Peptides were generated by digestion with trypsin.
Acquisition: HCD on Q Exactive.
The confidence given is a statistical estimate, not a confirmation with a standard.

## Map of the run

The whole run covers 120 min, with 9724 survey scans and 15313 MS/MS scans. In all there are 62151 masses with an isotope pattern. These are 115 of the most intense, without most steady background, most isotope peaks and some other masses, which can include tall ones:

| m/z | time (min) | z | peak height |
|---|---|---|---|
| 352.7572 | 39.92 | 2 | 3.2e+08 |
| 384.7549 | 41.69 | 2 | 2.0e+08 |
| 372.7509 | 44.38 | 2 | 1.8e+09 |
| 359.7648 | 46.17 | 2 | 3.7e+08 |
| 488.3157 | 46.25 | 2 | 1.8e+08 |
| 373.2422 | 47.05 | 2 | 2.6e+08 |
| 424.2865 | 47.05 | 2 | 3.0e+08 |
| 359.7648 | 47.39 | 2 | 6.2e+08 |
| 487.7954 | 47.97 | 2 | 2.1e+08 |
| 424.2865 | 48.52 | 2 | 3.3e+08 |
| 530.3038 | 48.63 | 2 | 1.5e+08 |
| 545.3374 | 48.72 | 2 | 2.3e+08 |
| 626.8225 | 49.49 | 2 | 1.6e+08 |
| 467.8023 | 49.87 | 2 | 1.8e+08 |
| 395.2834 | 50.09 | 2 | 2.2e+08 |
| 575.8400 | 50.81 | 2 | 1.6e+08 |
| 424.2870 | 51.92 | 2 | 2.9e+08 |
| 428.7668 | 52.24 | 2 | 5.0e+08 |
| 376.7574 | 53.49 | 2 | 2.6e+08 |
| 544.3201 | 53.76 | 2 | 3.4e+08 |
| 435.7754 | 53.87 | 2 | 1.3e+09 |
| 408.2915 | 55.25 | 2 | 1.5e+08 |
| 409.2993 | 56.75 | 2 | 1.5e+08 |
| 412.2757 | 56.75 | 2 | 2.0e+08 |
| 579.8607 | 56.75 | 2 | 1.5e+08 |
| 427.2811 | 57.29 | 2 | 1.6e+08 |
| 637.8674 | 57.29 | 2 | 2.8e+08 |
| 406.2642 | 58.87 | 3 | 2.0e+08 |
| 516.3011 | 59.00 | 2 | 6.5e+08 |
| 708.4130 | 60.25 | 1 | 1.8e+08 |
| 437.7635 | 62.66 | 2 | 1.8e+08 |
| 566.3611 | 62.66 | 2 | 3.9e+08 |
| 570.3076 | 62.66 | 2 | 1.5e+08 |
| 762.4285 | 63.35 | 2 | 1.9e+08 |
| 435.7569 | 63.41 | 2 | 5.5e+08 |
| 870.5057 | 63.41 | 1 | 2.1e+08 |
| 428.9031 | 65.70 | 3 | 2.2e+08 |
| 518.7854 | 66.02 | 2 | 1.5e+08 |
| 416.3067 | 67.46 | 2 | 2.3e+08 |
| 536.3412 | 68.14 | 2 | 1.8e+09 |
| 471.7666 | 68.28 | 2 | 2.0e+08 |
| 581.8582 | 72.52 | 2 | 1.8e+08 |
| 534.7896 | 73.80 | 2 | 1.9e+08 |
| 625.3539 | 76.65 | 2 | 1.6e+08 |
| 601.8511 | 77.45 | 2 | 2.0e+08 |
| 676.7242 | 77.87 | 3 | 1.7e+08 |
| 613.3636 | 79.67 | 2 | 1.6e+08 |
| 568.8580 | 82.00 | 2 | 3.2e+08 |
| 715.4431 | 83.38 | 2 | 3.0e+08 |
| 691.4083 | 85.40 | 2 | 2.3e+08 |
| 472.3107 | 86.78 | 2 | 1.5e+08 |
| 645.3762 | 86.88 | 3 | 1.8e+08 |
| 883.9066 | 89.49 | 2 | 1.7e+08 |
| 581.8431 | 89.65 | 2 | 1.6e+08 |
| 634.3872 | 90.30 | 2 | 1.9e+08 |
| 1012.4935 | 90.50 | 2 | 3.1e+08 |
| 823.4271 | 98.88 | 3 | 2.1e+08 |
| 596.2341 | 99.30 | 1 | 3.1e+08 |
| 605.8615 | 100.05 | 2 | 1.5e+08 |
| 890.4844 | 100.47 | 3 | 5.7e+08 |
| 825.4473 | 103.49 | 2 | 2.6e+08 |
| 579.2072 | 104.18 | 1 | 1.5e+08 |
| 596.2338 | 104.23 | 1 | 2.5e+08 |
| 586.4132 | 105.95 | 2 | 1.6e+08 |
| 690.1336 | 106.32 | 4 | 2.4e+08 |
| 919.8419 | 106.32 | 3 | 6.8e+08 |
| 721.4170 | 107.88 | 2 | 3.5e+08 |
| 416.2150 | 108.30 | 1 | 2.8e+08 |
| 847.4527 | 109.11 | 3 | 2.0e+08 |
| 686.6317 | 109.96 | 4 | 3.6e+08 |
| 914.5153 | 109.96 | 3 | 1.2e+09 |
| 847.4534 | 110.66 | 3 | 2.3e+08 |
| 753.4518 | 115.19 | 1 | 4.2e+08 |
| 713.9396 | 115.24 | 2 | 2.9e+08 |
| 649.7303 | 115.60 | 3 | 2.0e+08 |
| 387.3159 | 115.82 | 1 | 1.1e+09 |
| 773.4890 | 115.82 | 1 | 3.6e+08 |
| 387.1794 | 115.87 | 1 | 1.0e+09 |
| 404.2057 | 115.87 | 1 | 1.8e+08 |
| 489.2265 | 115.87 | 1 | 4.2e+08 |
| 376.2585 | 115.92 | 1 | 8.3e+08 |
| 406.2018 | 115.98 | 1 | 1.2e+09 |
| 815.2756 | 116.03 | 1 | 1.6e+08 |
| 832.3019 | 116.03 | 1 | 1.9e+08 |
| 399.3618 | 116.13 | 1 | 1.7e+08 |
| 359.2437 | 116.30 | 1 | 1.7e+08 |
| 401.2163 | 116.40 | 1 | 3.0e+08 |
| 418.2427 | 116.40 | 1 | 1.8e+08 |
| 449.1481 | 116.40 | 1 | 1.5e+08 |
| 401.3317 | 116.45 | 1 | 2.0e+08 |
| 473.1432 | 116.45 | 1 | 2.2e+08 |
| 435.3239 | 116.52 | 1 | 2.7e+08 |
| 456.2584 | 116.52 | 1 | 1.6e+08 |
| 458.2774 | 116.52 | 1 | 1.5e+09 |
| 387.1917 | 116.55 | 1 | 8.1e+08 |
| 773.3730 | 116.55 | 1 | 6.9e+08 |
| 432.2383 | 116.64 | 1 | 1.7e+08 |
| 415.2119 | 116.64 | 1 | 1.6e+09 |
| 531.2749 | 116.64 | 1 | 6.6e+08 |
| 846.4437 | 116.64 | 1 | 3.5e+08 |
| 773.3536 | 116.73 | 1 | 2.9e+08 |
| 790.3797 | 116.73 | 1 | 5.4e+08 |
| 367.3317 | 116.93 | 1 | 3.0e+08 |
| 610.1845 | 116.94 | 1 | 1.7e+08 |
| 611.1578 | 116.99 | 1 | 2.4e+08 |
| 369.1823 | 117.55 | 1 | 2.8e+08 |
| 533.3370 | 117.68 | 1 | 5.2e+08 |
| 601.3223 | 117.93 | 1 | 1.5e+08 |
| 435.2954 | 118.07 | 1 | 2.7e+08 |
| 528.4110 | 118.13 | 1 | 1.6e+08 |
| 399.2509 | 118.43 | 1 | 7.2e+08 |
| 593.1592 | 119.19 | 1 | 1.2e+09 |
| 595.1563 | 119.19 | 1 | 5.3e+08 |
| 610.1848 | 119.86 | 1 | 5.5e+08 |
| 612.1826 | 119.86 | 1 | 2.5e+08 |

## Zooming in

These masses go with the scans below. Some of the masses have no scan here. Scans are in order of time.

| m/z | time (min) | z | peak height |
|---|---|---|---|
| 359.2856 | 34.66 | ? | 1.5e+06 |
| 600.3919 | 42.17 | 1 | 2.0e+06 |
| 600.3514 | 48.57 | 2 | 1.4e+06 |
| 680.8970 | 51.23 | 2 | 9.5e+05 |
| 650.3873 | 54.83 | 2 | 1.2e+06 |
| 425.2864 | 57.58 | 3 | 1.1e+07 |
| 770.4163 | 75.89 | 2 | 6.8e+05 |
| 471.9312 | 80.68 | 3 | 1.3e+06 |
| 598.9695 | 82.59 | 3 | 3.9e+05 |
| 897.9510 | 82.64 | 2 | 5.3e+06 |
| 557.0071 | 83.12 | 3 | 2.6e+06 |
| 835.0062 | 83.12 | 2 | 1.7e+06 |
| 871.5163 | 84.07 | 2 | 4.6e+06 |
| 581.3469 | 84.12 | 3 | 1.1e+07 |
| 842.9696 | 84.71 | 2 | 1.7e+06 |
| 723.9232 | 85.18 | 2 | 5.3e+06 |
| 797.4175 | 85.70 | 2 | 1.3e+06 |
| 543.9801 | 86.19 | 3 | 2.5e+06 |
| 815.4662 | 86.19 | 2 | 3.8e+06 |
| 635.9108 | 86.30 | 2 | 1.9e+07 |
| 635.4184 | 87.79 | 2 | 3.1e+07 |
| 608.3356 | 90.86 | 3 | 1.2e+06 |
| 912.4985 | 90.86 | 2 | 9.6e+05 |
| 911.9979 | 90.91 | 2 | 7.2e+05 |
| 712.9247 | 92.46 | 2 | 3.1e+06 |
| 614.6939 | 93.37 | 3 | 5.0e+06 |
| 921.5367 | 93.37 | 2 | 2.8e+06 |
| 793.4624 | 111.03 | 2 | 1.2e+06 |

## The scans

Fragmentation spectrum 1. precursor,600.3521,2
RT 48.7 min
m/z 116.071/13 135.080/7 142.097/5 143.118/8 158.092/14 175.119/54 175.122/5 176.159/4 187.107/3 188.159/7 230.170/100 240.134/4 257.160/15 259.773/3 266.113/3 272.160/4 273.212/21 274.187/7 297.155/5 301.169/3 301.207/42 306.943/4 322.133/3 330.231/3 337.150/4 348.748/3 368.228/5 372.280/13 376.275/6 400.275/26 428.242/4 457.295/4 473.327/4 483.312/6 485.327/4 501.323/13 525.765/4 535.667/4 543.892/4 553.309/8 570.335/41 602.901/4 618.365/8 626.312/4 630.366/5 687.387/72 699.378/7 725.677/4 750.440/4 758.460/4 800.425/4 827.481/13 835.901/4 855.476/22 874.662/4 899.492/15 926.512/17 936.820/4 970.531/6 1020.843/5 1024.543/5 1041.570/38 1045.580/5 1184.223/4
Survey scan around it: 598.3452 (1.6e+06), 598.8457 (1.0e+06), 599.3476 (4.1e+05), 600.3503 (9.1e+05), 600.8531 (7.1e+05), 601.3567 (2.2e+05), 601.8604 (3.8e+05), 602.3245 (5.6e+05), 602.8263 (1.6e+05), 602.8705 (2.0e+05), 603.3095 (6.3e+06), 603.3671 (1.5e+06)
ID: [TMT6plex]-AVTEGPAAVR
Posterior probability: 99%
Fragment assignments: y(1)-17 at 158.092, y(1) at 175.119, cleaved tag at 230.170, internal-PAA at 240.134, y(5)^2 at 257.160, a(1) at 273.212, y(2) at 274.187, internal-GPAA at 297.155, b(1) at 301.207, a(2) at 372.280, b(2) at 400.275, a(3) at 473.327, b(3)-18 at 483.312, b(3) at 501.323, y(6)-17 at 553.309, y(6) at 570.335, b(4) at 630.366, b(5) at 687.387, y(7) at 699.378, y(8) at 800.425, a(7) at 827.481, b(7) at 855.476, y(9) at 899.492, b(8) at 926.512

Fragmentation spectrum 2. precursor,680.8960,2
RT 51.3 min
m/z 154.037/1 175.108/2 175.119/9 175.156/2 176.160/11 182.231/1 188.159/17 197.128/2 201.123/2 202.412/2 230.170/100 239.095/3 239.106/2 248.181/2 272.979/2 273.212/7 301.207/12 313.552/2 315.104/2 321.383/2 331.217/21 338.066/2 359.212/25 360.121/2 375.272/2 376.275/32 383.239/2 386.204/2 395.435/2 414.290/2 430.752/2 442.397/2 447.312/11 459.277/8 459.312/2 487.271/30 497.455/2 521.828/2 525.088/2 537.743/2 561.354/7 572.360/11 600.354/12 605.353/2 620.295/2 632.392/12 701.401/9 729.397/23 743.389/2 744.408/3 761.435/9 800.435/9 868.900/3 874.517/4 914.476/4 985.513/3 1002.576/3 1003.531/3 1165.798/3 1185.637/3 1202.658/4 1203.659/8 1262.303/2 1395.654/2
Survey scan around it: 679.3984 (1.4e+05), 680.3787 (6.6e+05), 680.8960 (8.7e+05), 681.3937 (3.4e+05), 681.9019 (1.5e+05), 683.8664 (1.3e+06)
ID: [TMT6plex]-EQLEANAK[TMT6plex]
Posterior probability: 99%
Fragment assignments: cleaved tag at 230.170, a(1) at 331.217, b(1) at 359.212, y(1) at 376.275, y(2) at 447.312, a(2) at 459.277, b(2) at 487.271, y(3) at 561.354, a(3) at 572.360, b(3) at 600.354, y(4) at 632.392, a(4) at 701.401, b(4) at 729.397, y(5)-17 at 744.408, y(5) at 761.435, b(5) at 800.435, y(6) at 874.517, b(6) at 914.476, b(7) at 985.513, y(7) at 1002.576

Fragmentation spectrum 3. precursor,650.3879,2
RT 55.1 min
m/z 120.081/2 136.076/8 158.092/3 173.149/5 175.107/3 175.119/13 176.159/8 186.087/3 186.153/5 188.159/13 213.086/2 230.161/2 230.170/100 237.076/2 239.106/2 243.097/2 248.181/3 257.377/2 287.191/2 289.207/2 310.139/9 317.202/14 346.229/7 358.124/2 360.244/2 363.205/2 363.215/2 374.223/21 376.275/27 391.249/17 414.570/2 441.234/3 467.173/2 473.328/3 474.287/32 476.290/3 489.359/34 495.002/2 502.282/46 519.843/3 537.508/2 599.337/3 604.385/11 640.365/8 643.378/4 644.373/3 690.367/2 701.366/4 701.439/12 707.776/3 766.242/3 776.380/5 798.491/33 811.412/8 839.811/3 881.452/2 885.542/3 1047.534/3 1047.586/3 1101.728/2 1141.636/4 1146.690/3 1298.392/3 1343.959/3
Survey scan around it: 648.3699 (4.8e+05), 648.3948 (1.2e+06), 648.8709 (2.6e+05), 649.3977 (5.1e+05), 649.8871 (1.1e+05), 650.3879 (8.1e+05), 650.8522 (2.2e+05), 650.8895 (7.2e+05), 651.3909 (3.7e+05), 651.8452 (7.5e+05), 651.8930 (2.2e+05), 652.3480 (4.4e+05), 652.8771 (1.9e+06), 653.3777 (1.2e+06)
ID: [TMT6plex]-SGQPPDLK[TMT6plex]
Posterior probability: 99%
Fragment assignments: internal-GQ-28 at 158.092, internal-GQ at 186.087, internal-PD at 213.086, cleaved tag at 230.170, a(1) at 289.207, internal-PPD at 310.139, b(1) at 317.202, a(2) at 346.229, b(2) at 374.223, y(1) at 376.275, a(3) at 474.287, y(2) at 489.359, b(3) at 502.282, b(4) at 599.337, y(3) at 604.385, y(4) at 701.439, y(5) at 798.491, b(6) at 811.412

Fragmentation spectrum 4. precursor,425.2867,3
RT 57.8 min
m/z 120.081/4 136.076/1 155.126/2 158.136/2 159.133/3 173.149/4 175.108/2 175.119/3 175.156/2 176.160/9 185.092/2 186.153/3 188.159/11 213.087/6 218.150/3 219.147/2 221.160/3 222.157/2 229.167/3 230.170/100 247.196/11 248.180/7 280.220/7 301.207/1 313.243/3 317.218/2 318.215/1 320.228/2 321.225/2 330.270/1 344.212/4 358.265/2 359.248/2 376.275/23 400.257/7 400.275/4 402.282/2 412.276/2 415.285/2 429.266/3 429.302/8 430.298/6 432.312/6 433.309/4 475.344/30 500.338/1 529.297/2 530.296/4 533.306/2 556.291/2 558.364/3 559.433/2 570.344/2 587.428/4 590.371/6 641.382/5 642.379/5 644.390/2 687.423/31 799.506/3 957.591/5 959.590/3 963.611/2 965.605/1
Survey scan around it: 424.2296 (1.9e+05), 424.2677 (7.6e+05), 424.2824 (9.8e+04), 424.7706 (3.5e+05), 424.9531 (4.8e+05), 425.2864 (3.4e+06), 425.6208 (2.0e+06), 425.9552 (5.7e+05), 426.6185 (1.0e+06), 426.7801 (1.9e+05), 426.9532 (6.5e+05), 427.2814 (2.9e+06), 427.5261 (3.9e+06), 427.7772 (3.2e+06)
ID: unknown

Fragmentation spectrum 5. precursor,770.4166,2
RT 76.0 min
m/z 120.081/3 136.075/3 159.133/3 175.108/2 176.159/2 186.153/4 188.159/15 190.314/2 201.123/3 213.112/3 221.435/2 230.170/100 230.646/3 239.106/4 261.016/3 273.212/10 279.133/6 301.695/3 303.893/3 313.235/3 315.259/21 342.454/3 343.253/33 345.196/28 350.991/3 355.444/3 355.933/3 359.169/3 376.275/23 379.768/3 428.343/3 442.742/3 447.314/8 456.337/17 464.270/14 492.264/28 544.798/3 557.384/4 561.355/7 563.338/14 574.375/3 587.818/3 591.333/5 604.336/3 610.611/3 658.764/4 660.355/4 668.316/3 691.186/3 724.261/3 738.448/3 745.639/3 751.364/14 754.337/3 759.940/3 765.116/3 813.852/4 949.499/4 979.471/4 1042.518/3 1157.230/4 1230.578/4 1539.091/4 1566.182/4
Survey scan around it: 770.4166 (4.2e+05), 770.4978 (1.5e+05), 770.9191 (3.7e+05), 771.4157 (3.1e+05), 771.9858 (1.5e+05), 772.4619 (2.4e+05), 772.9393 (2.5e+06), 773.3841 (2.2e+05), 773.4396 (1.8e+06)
ID: [TMT6plex]-DFVC[Carbamidomethyl]VENAK[TMT6plex]
Posterior probability: 99%
Fragment assignments: Imm-F at 120.081, cleaved tag at 230.170, b(1) at 345.196, y(1) at 376.275, y(2) at 447.314, a(2) at 464.270, b(2) at 492.264, y(3) at 561.355, a(3) at 563.338, b(3) at 591.333, b(4) at 751.364, y(6) at 949.499, b(6) at 979.471

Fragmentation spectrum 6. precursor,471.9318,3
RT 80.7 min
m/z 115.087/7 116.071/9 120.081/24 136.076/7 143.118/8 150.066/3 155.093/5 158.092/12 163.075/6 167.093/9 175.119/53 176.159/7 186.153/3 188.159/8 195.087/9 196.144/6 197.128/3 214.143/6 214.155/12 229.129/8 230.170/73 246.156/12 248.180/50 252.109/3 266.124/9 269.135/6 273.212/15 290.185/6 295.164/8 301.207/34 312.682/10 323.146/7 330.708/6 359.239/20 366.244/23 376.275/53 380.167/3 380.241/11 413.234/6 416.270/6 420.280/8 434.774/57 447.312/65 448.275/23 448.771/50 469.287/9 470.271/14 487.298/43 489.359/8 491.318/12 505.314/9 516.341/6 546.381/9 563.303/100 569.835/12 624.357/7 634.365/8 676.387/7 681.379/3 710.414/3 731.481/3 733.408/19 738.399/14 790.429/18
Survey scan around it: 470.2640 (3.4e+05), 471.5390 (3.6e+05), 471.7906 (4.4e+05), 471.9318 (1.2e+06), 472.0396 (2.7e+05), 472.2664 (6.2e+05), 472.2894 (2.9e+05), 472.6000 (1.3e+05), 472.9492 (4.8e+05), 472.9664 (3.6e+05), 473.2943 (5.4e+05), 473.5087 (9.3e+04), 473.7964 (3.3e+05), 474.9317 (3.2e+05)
ID: [TMT6plex]-AFDLGGHQIAR
Posterior probability: 99%
Fragment assignments: Imm-F at 120.081, y(1)-17 at 158.092, internal-GH-28 at 167.093, y(1) at 175.119, internal-GH at 195.087, y(2)-17 at 229.129, cleaved tag at 230.170, y(2) at 246.156, internal-GGH at 252.109, internal-HQ at 266.124, a(1) at 273.212, b(1) at 301.207, y(5)^2 at 312.682, internal-GHQ at 323.146, y(3) at 359.239, internal-GGHQ at 380.167, a(2) at 420.280, b(2) at 448.275, y(4)-18 at 469.287, y(4)-17 at 470.271, y(4) at 487.298, b(3) at 563.303, y(5) at 624.357, b(4) at 676.387, y(6) at 681.379, b(5) at 733.408, y(7) at 738.399, b(6) at 790.429

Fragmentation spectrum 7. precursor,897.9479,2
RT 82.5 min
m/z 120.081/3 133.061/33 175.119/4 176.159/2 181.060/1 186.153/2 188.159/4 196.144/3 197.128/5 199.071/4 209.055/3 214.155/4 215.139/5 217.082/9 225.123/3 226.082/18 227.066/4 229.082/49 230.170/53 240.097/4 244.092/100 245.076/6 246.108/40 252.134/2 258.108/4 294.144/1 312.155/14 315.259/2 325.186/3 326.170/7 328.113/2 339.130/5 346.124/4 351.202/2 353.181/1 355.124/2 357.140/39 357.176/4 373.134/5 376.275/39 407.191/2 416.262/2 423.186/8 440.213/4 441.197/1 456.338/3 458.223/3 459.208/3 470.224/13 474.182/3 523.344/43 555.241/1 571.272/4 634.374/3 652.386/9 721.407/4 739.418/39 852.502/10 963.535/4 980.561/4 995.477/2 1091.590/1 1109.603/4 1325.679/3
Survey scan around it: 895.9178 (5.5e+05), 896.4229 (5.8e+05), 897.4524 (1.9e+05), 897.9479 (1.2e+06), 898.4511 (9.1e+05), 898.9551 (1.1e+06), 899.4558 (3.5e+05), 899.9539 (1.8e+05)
ID: [Acetyl]-ADQLTDEQISEFK[TMT6plex]
Posterior probability: 99%
Fragment assignments: Imm-F at 120.081, internal-LT-18 at 197.128, internal-TD-18 at 199.071, internal-LT at 215.139, internal-TD at 217.082, internal-DE-18 at 227.066, b(2) at 229.082, cleaved tag at 230.170, internal-EQ-18 at 240.097, internal-DQ at 244.092, internal-DE at 245.076, internal-EQ at 258.108, internal-TDE-18 at 328.113, b(3)-18 at 339.130, internal-TDE at 346.124, internal-DEQ-18 at 355.124, b(3) at 357.140, internal-DQL at 357.176, internal-DEQ at 373.134, y(1) at 376.275, internal-DQLT at 458.223, internal-LTDE at 459.208, b(4) at 470.224, internal-TDEQ at 474.182, y(2) at 523.344, b(5) at 571.272, y(3)-18 at 634.374, y(3) at 652.386, y(4)-18 at 721.407, y(4) at 739.418, y(5) at 852.502, y(6)-17 at 963.535, y(6) at 980.561, y(7)-18 at 1091.590, y(7) at 1109.603, y(9) at 1325.679

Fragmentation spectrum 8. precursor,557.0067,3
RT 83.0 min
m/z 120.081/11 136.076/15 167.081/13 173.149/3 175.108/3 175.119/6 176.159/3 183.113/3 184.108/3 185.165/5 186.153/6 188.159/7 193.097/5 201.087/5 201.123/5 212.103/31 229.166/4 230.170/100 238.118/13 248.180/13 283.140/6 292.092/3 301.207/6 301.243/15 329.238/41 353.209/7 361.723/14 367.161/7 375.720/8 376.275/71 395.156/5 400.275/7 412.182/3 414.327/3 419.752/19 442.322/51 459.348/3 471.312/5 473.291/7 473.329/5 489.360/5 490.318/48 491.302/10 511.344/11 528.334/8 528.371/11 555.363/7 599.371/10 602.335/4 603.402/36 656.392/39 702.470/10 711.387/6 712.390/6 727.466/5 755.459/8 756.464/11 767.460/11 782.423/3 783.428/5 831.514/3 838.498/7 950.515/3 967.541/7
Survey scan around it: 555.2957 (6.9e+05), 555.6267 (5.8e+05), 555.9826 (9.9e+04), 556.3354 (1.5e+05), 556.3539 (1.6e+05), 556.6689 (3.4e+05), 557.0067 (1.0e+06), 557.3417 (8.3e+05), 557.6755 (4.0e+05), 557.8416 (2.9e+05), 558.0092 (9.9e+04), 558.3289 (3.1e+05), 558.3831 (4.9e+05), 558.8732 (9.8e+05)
ID: [TMT6plex]-VLNPNAEVLNK[TMT6plex]
Posterior probability: 99%
Fragment assignments: cleaved tag at 230.170, internal-PNA at 283.140, a(1) at 301.243, b(1) at 329.238, y(1) at 376.275, internal-PNAE at 412.182, a(2) at 414.327, b(2) at 442.322, y(2)-17 at 473.291, y(2) at 490.318, a(3) at 528.371, y(3) at 603.402, y(4) at 702.470, b(5) at 767.460, y(5) at 831.514, b(6) at 838.498, b(7)-17 at 950.515, b(7) at 967.541

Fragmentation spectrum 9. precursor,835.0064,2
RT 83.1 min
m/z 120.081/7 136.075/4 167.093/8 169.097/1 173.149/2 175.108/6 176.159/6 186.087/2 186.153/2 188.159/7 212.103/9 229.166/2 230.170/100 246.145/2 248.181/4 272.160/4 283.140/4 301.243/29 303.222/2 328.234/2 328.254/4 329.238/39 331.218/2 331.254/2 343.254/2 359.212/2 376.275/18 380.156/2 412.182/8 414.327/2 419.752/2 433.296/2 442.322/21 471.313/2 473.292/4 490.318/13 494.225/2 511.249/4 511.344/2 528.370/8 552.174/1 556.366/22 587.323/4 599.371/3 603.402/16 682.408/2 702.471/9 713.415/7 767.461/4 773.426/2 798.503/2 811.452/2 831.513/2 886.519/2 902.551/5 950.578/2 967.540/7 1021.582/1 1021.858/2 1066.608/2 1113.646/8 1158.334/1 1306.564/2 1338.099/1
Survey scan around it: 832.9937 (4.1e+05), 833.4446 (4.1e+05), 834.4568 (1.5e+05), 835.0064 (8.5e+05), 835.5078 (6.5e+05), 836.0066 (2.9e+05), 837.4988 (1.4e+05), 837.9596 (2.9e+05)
Same neutral mass as scan 8, in a different charge state and at about the same time. Shared peaks include scan 8's b(2), b(5), b(7), y(1), y(2), y(3), y(4) and y(5).
ID: [TMT6plex]-VLNPNAEVLNK[TMT6plex]
Posterior probability: 99%
Fragment assignments: internal-NA at 186.087, internal-NP at 212.103, cleaved tag at 230.170, internal-PNA at 283.140, a(1) at 301.243, b(1) at 329.238, y(1) at 376.275, internal-PNAE at 412.182, a(2) at 414.327, b(2) at 442.322, y(2)-17 at 473.292, y(2) at 490.318, internal-PNAEV at 511.249, a(3) at 528.370, b(3) at 556.366, y(3) at 603.402, y(4) at 702.471, b(5) at 767.461, y(5) at 831.513, y(6) at 902.551, b(7) at 967.540, b(8) at 1066.608, y(8) at 1113.646

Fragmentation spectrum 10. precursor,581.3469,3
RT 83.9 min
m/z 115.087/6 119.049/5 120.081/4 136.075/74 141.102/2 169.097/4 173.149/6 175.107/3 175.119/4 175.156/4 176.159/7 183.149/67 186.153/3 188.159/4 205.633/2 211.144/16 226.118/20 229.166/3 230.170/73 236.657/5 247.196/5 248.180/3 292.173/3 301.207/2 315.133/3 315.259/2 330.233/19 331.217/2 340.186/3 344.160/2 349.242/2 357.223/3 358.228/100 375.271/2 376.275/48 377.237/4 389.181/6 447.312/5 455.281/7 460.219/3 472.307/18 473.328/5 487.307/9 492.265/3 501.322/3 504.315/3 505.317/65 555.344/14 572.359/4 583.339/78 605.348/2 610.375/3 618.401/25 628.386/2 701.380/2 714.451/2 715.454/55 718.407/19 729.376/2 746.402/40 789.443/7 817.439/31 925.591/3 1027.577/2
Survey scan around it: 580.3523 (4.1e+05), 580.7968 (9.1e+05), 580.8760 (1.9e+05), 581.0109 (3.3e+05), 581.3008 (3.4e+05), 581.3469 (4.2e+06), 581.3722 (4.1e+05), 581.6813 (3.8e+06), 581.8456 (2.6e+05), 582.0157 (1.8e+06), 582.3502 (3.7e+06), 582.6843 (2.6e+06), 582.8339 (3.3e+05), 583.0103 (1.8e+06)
ID: [TMT6plex]-QPQYAPLPIEK[TMT6plex]
Posterior probability: 99%
Fragment assignments: Imm-Y at 136.075, internal-AP-28 at 141.102, internal-AP at 169.097, internal-PL-28 at 183.149, internal-PL at 211.144, internal-PQ at 226.118, cleaved tag at 230.170, a(1) at 330.233, internal-PIE at 340.186, b(1) at 358.228, y(1) at 376.275, internal-PQY at 389.181, b(2) at 455.281, internal-PQYA at 460.219, y(2)-18 at 487.307, y(2) at 505.317, a(3) at 555.344, b(3) at 583.339, y(3) at 618.401, y(4) at 715.454, a(4) at 718.407, b(4)-17 at 729.376, b(4) at 746.402, a(5) at 789.443, b(5) at 817.439, y(6) at 925.591, b(7) at 1027.577

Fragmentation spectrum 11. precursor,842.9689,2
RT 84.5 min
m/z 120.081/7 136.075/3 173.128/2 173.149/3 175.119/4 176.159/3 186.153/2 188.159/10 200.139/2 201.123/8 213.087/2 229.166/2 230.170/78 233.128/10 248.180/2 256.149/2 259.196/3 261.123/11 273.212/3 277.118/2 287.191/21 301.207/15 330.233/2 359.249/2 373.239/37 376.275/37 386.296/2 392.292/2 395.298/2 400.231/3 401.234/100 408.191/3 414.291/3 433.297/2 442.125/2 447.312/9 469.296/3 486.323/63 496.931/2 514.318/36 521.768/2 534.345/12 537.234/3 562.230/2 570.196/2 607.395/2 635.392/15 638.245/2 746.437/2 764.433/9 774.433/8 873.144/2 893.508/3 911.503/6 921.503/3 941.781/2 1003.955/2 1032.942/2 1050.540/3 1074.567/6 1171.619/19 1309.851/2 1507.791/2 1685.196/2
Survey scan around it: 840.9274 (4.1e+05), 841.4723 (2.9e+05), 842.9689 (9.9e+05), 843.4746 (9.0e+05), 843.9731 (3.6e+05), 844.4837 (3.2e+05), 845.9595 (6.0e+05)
ID: [TMT6plex]-GNIPYFETSAK[TMT6plex]
Posterior probability: 99%
Fragment assignments: Imm-F at 120.081, Imm-Y at 136.075, cleaved tag at 230.170, internal-PY-28 at 233.128, a(1) at 259.196, internal-PY at 261.123, internal-FE at 277.118, b(1) at 287.191, y(1)-17 at 359.249, a(2) at 373.239, y(1) at 376.275, b(2) at 401.234, internal-PYF at 408.191, y(2) at 447.312, a(3) at 486.323, b(3) at 514.318, y(3) at 534.345, internal-PYFE at 537.234, y(4) at 635.392, a(5) at 746.437, y(5) at 764.433, b(5) at 774.433, a(6) at 893.508, y(6) at 911.503, b(6) at 921.503, b(7) at 1050.540, y(7) at 1074.567, y(8) at 1171.619

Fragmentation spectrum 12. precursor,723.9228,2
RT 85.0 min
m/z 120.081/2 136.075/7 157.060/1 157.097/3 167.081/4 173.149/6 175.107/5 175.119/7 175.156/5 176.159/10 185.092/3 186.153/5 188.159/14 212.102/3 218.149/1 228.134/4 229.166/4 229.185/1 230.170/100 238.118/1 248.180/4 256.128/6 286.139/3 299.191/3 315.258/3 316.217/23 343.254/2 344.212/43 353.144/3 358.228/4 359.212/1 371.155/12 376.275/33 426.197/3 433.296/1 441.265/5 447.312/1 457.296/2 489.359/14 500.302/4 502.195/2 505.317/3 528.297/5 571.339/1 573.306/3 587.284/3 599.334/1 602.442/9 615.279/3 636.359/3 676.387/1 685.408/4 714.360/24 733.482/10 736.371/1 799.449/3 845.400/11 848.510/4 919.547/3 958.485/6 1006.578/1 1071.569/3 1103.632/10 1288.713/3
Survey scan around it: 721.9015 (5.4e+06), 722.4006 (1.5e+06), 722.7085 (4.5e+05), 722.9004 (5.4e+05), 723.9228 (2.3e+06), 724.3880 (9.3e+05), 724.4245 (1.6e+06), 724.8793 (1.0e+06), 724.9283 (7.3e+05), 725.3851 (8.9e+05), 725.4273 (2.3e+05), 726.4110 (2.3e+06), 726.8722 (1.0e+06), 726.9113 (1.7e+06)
ID: [TMT6plex]-NPSADMLLK[TMT6plex]
Posterior probability: 99%
Fragment assignments: internal-PS-28 at 157.097, internal-PS-18 at 167.081, internal-PS at 185.092, cleaved tag at 230.170, internal-PSA-18 at 238.118, internal-PSA at 256.128, a(1) at 316.217, b(1) at 344.212, internal-PSAD at 371.155, y(1) at 376.275, b(2) at 441.265, y(2) at 489.359, a(3) at 500.302, internal-PSADM at 502.195, b(3) at 528.297, a(4) at 571.339, b(4) at 599.334, y(3) at 602.442, internal-PSADML at 615.279, b(5) at 714.360, y(4) at 733.482, b(6) at 845.400, y(5) at 848.510, y(6) at 919.547, b(7) at 958.485, y(7) at 1006.578, b(8) at 1071.569, y(8) at 1103.632

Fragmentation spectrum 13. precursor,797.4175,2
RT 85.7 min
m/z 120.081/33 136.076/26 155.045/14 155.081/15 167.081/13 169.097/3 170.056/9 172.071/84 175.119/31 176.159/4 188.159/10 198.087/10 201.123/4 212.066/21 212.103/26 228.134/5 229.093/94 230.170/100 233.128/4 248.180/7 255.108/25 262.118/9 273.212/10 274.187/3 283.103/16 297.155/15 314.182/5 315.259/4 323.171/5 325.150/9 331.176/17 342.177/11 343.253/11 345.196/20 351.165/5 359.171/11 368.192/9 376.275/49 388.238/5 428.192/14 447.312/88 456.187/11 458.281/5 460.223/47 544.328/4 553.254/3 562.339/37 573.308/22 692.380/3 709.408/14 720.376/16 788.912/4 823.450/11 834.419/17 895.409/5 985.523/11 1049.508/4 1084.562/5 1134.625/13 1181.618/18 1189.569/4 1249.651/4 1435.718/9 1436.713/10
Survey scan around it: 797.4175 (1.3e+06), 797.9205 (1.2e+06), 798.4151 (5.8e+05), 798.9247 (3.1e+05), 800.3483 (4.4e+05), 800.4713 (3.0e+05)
ID: NGGIAPGGFNFDAK[TMT6plex]
Posterior probability: 99%
Fragment assignments: Imm-F at 120.081, b(2)-17 at 155.045, internal-PG at 155.081, internal-AP at 169.097, b(2) at 172.071, b(3)-17 at 212.066, internal-PGG at 212.103, internal-GGI at 228.134, b(3) at 229.093, cleaved tag at 230.170, internal-FN at 262.118, a(4) at 314.182, b(4)-17 at 325.150, b(4) at 342.177, internal-PGGF at 359.171, y(1) at 376.275, y(2) at 447.312, y(3)-18 at 544.328, y(3) at 562.339, y(4)-17 at 692.380, y(4) at 709.408, y(5) at 823.450, y(8) at 1084.562, y(9) at 1181.618

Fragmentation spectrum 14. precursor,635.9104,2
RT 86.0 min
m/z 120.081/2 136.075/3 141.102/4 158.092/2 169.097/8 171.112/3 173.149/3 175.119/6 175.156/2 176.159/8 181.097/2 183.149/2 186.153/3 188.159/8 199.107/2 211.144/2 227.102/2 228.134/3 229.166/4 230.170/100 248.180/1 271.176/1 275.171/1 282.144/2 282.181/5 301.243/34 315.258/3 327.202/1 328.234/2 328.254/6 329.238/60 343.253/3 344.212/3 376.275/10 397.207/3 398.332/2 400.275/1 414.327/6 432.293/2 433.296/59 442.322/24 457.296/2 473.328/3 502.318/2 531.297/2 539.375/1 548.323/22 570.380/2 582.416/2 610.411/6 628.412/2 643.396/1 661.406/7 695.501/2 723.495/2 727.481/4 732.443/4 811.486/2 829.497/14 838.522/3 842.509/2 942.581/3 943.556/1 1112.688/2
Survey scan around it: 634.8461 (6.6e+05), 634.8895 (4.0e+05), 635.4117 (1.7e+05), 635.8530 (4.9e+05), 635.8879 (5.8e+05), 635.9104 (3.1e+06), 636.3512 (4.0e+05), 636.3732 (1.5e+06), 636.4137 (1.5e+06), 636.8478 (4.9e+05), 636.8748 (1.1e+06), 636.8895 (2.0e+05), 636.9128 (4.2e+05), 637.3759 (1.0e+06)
ID: [TMT6plex]-VIPALN[Deamidated]GK[TMT6plex]
Posterior probability: 50%
Other contenders: [TMT6plex]-VLPALN[Deamidated]GK[TMT6plex] 50%
The I/L forms fit the peaks equally well.
Fragment assignments for the first candidate: internal-PA-28 at 141.102, internal-PA at 169.097, internal-IP-28 at 183.149, internal-IP at 211.144, cleaved tag at 230.170, internal-IPA at 282.181, a(1) at 301.243, b(1) at 329.238, y(1) at 376.275, internal-PALN[Deamidated] at 397.207, a(2) at 414.327, y(2) at 433.296, b(2) at 442.322, y(3)-17 at 531.297, b(3) at 539.375, y(3) at 548.323, a(4) at 582.416, b(4) at 610.411, y(4)-18 at 643.396, y(4) at 661.406, a(5) at 695.501, b(5) at 723.495, y(5) at 732.443, y(6) at 829.497, b(6) at 838.522, y(7) at 942.581

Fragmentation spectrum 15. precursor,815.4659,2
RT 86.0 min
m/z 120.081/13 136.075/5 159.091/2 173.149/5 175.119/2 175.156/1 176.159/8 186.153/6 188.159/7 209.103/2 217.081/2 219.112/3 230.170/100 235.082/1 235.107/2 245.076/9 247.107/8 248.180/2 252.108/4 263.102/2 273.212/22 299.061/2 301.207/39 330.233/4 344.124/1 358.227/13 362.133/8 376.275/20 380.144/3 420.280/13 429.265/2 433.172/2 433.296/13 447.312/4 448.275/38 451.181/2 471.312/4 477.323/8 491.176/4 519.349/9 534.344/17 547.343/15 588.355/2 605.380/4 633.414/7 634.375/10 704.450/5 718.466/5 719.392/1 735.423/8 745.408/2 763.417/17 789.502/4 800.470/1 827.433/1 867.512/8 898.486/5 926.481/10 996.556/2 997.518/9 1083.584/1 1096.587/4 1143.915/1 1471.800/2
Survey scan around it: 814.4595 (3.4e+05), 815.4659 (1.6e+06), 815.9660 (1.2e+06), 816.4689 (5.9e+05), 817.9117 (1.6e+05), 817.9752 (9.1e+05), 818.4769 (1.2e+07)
ID: [TMT6plex]-AFVSEYAVTGK[TMT6plex]
Posterior probability: 99%
Fragment assignments: Imm-F at 120.081, Imm-Y at 136.075, internal-SE at 217.081, cleaved tag at 230.170, internal-YA at 235.107, a(1) at 273.212, b(1) at 301.207, internal-SEY-18 at 362.133, y(1) at 376.275, internal-SEY at 380.144, a(2) at 420.280, y(2) at 433.296, b(2) at 448.275, internal-SEYA at 451.181, a(3) at 519.349, y(3) at 534.344, b(3) at 547.343, y(4) at 633.414, b(4) at 634.375, y(5) at 704.450, a(5) at 735.423, b(5)-18 at 745.408, b(5) at 763.417, y(6) at 867.512, a(6) at 898.486, b(6) at 926.481, y(7) at 996.556, b(7) at 997.518, y(8) at 1083.584, b(8) at 1096.587

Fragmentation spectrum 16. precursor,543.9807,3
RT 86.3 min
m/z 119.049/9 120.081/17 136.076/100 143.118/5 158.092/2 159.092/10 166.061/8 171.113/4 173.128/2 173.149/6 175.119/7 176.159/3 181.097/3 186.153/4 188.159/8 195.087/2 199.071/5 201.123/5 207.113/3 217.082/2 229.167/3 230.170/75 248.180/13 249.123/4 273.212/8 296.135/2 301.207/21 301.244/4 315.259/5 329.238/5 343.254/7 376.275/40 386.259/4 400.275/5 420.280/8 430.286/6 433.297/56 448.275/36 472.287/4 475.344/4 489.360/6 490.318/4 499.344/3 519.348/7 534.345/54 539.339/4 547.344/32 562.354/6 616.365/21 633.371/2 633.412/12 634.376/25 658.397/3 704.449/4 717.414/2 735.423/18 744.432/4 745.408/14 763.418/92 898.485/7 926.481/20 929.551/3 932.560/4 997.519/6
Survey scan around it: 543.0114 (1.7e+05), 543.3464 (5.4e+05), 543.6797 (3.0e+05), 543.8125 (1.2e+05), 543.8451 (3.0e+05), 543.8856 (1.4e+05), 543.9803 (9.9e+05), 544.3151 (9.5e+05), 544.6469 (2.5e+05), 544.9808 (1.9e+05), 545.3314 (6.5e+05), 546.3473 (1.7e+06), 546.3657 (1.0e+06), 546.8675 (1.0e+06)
Same neutral mass as scan 15, in a different charge state and at about the same time. Recurring here: that scan's b(5), b(6), b(7), y(1), y(2), y(3), y(4) and y(5).
ID: [TMT6plex]-AFVSEYAVTGK[TMT6plex]
Posterior probability: 99%
Fragment assignments: Imm-F at 120.081, Imm-Y at 136.076, internal-AV-28 at 143.118, internal-AV at 171.113, internal-VT-28 at 173.128, internal-SE-18 at 199.071, internal-VT at 201.123, internal-SE at 217.082, cleaved tag at 230.170, a(1) at 273.212, b(1) at 301.207, y(1) at 376.275, a(2) at 420.280, y(2) at 433.297, b(2) at 448.275, a(3) at 519.348, y(3) at 534.345, b(3) at 547.344, b(4)-18 at 616.365, y(4) at 633.412, b(4) at 634.376, y(5) at 704.449, a(5) at 735.423, b(5)-18 at 745.408, b(5) at 763.418, a(6) at 898.485, b(6) at 926.481, b(7) at 997.519

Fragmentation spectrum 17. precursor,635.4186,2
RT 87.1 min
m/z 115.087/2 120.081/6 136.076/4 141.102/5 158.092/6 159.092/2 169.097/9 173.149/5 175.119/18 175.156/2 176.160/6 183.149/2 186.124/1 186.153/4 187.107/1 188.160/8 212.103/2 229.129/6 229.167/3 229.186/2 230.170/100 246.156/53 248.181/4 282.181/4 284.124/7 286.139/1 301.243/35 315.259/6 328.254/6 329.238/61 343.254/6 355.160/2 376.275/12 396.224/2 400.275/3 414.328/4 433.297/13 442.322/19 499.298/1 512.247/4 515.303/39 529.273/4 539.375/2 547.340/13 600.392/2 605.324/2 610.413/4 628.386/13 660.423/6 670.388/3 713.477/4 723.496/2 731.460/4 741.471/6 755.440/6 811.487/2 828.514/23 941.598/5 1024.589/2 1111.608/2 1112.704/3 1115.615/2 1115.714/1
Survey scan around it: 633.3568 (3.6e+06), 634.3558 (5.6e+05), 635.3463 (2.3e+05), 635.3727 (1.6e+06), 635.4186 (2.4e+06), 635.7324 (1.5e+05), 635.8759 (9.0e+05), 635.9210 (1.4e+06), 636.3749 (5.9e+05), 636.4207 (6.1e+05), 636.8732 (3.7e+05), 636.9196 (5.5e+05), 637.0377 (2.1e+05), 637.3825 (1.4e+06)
ID: [TMT6plex]-VIPALNGK[TMT6plex]
Posterior probability: 50%
Other contenders: [TMT6plex]-VLPALNGK[TMT6plex] 50%
The I/L forms fit the peaks equally well.
Fragment assignments for the first candidate: cleaved tag at 230.170, internal-IPA at 282.181, a(1) at 301.243, b(1) at 329.238, y(1) at 376.275, internal-PALN at 396.224, a(2) at 414.328, y(2) at 433.297, b(2) at 442.322, b(3) at 539.375, y(3) at 547.340, b(4) at 610.413, y(4) at 660.423, b(5) at 723.496, y(5) at 731.460, y(6)-17 at 811.487, y(6) at 828.514, y(7) at 941.598

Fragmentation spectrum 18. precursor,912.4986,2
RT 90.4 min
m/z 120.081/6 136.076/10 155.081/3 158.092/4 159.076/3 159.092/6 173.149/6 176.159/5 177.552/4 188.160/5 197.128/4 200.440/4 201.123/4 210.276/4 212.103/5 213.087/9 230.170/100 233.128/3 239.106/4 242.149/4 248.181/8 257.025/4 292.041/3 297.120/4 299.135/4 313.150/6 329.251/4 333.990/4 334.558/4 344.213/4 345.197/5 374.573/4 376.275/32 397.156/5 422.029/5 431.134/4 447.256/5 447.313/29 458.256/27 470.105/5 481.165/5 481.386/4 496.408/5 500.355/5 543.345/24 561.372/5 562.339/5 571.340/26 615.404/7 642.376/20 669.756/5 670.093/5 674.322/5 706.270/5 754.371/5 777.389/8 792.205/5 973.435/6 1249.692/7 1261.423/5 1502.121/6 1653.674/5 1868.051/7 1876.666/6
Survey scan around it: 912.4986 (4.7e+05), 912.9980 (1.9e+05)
ID: [TMT6plex]-NGGIAPGGFNFDAK[TMT6plex] selected as M+1
Posterior probability: 99%
Fragment assignments: Imm-F at 120.081, internal-PGG at 212.103, cleaved tag at 230.170, internal-GIA at 242.149, b(1) at 344.213, y(1) at 376.275, y(2) at 447.313, b(3) at 458.256, a(4) at 543.345, y(3) at 562.339, b(4) at 571.340, b(5) at 642.376

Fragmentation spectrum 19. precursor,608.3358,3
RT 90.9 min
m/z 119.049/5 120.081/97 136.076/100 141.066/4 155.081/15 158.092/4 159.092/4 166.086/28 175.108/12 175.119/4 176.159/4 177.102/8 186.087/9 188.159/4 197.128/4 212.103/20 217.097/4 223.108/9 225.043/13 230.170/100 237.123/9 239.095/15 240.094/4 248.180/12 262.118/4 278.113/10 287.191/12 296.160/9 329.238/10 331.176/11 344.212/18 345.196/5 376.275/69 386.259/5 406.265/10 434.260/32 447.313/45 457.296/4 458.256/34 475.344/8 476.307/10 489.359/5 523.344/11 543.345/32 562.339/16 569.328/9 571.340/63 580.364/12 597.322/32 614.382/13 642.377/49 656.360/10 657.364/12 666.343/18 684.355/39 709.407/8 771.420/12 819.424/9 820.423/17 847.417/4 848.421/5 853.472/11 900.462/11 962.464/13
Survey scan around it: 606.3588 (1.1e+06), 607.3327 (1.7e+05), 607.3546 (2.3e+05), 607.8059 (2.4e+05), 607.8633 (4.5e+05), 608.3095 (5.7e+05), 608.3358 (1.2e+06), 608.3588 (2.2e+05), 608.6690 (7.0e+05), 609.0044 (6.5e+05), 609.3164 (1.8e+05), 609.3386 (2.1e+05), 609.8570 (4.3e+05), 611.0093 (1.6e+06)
Relative to scan 13, the neutral mass is about 229.17 Da heavier. The peaks in common include scan 13's y(1), y(2), y(3) and y(4). Shifted by that mass: scan 13's b(3) to 458.256, b(4) to 571.340.
ID: [TMT6plex]-NGGIAPGGFNFDAK[TMT6plex]
Posterior probability: 99%
Fragment assignments: Imm-F at 120.081, internal-PGG at 212.103, cleaved tag at 230.170, internal-GGF at 262.118, b(1) at 344.212, y(1) at 376.275, y(2) at 447.313, b(3) at 458.256, a(4) at 543.345, y(3) at 562.339, b(4) at 571.340, a(5) at 614.382, b(5) at 642.377, y(4) at 709.407, b(8) at 853.472

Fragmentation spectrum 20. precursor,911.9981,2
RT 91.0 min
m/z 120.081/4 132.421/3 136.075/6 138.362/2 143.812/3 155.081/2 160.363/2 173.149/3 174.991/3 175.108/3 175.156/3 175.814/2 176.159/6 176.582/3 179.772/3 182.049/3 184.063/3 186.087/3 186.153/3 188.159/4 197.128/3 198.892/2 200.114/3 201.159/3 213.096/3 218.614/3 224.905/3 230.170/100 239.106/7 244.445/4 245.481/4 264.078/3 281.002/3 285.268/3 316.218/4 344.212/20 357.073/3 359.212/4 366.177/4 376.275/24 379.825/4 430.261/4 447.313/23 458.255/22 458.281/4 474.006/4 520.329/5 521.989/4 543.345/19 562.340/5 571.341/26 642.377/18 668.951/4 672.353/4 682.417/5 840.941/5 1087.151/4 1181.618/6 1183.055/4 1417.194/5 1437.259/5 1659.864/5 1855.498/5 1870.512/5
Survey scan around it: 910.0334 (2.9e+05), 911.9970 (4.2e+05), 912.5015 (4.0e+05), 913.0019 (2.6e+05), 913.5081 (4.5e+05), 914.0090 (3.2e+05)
Same neutral mass as scan 19, at another charge and at about the same time. The peaks in common include scan 19's b(1), b(3), b(4), b(5), y(1), y(2) and y(3).
ID: [TMT6plex]-NGGIAPGGFNFDAK[TMT6plex]
Posterior probability: 99%
Fragment assignments: Imm-F at 120.081, cleaved tag at 230.170, a(1) at 316.218, b(1) at 344.212, y(1) at 376.275, a(3) at 430.261, y(2) at 447.313, b(3) at 458.255, a(4) at 543.345, y(3) at 562.340, b(4) at 571.341, b(5) at 642.377, y(9) at 1181.618

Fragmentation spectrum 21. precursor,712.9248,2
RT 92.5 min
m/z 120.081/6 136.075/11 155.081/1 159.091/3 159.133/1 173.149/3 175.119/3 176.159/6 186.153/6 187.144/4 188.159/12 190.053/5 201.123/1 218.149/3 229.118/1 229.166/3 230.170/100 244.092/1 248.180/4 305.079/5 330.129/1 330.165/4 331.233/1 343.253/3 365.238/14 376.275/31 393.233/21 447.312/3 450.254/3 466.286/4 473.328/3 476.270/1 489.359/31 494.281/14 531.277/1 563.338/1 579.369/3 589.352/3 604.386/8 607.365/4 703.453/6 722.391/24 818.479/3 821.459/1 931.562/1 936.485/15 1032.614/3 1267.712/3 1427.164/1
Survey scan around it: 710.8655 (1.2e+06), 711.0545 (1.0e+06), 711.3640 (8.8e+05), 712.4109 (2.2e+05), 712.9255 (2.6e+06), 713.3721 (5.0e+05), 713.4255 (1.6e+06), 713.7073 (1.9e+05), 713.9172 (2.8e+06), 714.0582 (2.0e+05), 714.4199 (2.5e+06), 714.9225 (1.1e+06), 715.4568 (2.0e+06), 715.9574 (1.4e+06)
ID: [TMT6plex]-YTLDVDLK[TMT6plex]
Posterior probability: 99%
Fragment assignments: Imm-Y at 136.075, internal-LD-28 at 201.123, internal-LD at 229.118, cleaved tag at 230.170, internal-DVD at 330.129, internal-TLD at 330.165, a(1) at 365.238, y(1) at 376.275, b(1) at 393.233, y(6)^2 at 466.286, b(2)-18 at 476.270, y(2) at 489.359, b(2) at 494.281, a(3) at 579.369, b(3)-18 at 589.352, y(3) at 604.386, b(3) at 607.365, y(4) at 703.453, b(4) at 722.391, y(5) at 818.479, b(5) at 821.459, y(6) at 931.562, b(6) at 936.485, y(7) at 1032.614

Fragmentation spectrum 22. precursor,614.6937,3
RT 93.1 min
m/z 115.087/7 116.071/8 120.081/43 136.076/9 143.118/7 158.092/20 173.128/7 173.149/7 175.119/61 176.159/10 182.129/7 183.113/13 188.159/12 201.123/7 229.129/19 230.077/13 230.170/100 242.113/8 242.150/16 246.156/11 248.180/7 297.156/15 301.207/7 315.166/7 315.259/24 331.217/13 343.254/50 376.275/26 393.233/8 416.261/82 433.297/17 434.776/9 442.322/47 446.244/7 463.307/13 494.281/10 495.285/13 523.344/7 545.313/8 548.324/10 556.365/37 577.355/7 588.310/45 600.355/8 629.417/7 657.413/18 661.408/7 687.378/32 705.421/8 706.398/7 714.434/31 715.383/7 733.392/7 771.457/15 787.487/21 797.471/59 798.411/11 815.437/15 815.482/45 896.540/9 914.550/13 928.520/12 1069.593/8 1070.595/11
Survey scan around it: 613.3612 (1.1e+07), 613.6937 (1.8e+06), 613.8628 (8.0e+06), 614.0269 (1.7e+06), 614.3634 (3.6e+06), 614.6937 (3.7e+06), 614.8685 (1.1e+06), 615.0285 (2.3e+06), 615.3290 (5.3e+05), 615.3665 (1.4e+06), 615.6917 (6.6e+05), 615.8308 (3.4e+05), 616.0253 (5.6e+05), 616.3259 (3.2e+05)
ID: [TMT6plex]-IVNTGTVLQVGDGIAR
Posterior probability: 99%
Fragment assignments: y(1)-17 at 158.092, internal-TV-28 at 173.128, y(1) at 175.119, internal-TV-18 at 183.113, internal-TV at 201.123, y(2)-17 at 229.129, internal-GDG at 230.077, cleaved tag at 230.170, internal-LQ at 242.150, y(2) at 246.156, internal-VNT-18 at 297.156, internal-VNT at 315.166, a(1) at 315.259, b(1) at 343.254, y(4) at 416.261, b(2) at 442.322, b(3) at 556.365, y(6) at 588.310, a(4) at 629.417, b(4) at 657.413, y(7) at 687.378, b(5) at 714.434, a(6) at 787.487, b(6)-18 at 797.471, y(8)-17 at 798.411, y(8) at 815.437, b(6) at 815.482, b(7)-18 at 896.540, b(7) at 914.550, y(9) at 928.520

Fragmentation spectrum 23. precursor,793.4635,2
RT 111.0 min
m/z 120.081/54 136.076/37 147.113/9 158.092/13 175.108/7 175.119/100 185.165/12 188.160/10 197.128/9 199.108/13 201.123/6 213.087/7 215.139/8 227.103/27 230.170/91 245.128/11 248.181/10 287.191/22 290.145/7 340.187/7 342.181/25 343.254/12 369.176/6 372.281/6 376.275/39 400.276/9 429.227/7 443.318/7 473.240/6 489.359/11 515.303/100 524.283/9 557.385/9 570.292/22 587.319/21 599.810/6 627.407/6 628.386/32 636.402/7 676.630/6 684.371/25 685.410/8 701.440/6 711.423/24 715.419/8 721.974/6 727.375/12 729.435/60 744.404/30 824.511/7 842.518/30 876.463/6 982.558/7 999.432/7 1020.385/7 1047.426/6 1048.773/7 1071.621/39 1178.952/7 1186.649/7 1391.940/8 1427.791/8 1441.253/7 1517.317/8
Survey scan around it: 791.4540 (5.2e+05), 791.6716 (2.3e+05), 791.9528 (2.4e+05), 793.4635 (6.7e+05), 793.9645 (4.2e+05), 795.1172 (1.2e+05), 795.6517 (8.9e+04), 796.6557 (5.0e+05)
ID: [TMT6plex]-GLDLTIPPFIDR
Posterior probability: 99%
Fragment assignments: Imm-F at 120.081, y(1)-17 at 158.092, y(1) at 175.119, internal-LT-18 at 197.128, internal-LT at 215.139, cleaved tag at 230.170, internal-PF at 245.128, b(1) at 287.191, y(2) at 290.145, internal-PPF at 342.181, a(2) at 372.281, b(2) at 400.276, internal-PFID at 473.240, b(3) at 515.303, internal-PPFID at 570.292, b(4) at 628.386, a(5) at 701.440, b(5)-18 at 711.423, y(6)-17 at 727.375, b(5) at 729.435, y(6) at 744.404, b(6)-18 at 824.511, b(6) at 842.518, y(9) at 1071.621, y(10) at 1186.649

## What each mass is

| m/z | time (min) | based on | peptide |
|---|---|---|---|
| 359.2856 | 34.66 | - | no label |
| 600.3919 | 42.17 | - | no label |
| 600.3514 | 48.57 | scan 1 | [TMT6plex]-AVTEGPAAVR |
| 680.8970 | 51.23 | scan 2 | [TMT6plex]-EQLEANAK[TMT6plex] |
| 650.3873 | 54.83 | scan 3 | [TMT6plex]-SGQPPDLK[TMT6plex] |
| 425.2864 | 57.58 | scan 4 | no label |
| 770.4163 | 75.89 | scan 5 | [TMT6plex]-DFVC[Carbamidomethyl]VENAK[TMT6plex] |
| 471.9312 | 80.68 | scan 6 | [TMT6plex]-AFDLGGHQIAR |
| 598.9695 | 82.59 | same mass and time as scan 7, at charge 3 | [Acetyl]-ADQLTDEQISEFK[TMT6plex] |
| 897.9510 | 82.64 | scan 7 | [Acetyl]-ADQLTDEQISEFK[TMT6plex] |
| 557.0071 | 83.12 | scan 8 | [TMT6plex]-VLNPNAEVLNK[TMT6plex] |
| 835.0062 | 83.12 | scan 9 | [TMT6plex]-VLNPNAEVLNK[TMT6plex] |
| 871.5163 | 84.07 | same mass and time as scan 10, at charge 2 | [TMT6plex]-QPQYAPLPIEK[TMT6plex] |
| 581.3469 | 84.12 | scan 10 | [TMT6plex]-QPQYAPLPIEK[TMT6plex] |
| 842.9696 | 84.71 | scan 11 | [TMT6plex]-GNIPYFETSAK[TMT6plex] |
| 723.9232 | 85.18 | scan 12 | [TMT6plex]-NPSADMLLK[TMT6plex] |
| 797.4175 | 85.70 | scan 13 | NGGIAPGGFNFDAK[TMT6plex] |
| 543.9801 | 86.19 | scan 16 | [TMT6plex]-AFVSEYAVTGK[TMT6plex] |
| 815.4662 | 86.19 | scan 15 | [TMT6plex]-AFVSEYAVTGK[TMT6plex] |
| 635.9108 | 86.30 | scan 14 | [TMT6plex]-VIPALN[Deamidated]GK[TMT6plex] (I or L uncertain) |
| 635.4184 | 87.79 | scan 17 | [TMT6plex]-VIPALNGK[TMT6plex] (I or L uncertain) |
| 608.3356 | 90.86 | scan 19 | [TMT6plex]-NGGIAPGGFNFDAK[TMT6plex] |
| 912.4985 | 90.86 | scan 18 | [TMT6plex]-NGGIAPGGFNFDAK[TMT6plex] selected as M+1 |
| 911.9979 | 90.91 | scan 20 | [TMT6plex]-NGGIAPGGFNFDAK[TMT6plex] |
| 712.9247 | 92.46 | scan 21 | [TMT6plex]-YTLDVDLK[TMT6plex] |
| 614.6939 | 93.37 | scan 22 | [TMT6plex]-IVNTGTVLQVGDGIAR |
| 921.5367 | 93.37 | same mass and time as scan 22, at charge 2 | [TMT6plex]-IVNTGTVLQVGDGIAR |
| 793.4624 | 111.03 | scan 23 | [TMT6plex]-GLDLTIPPFIDR |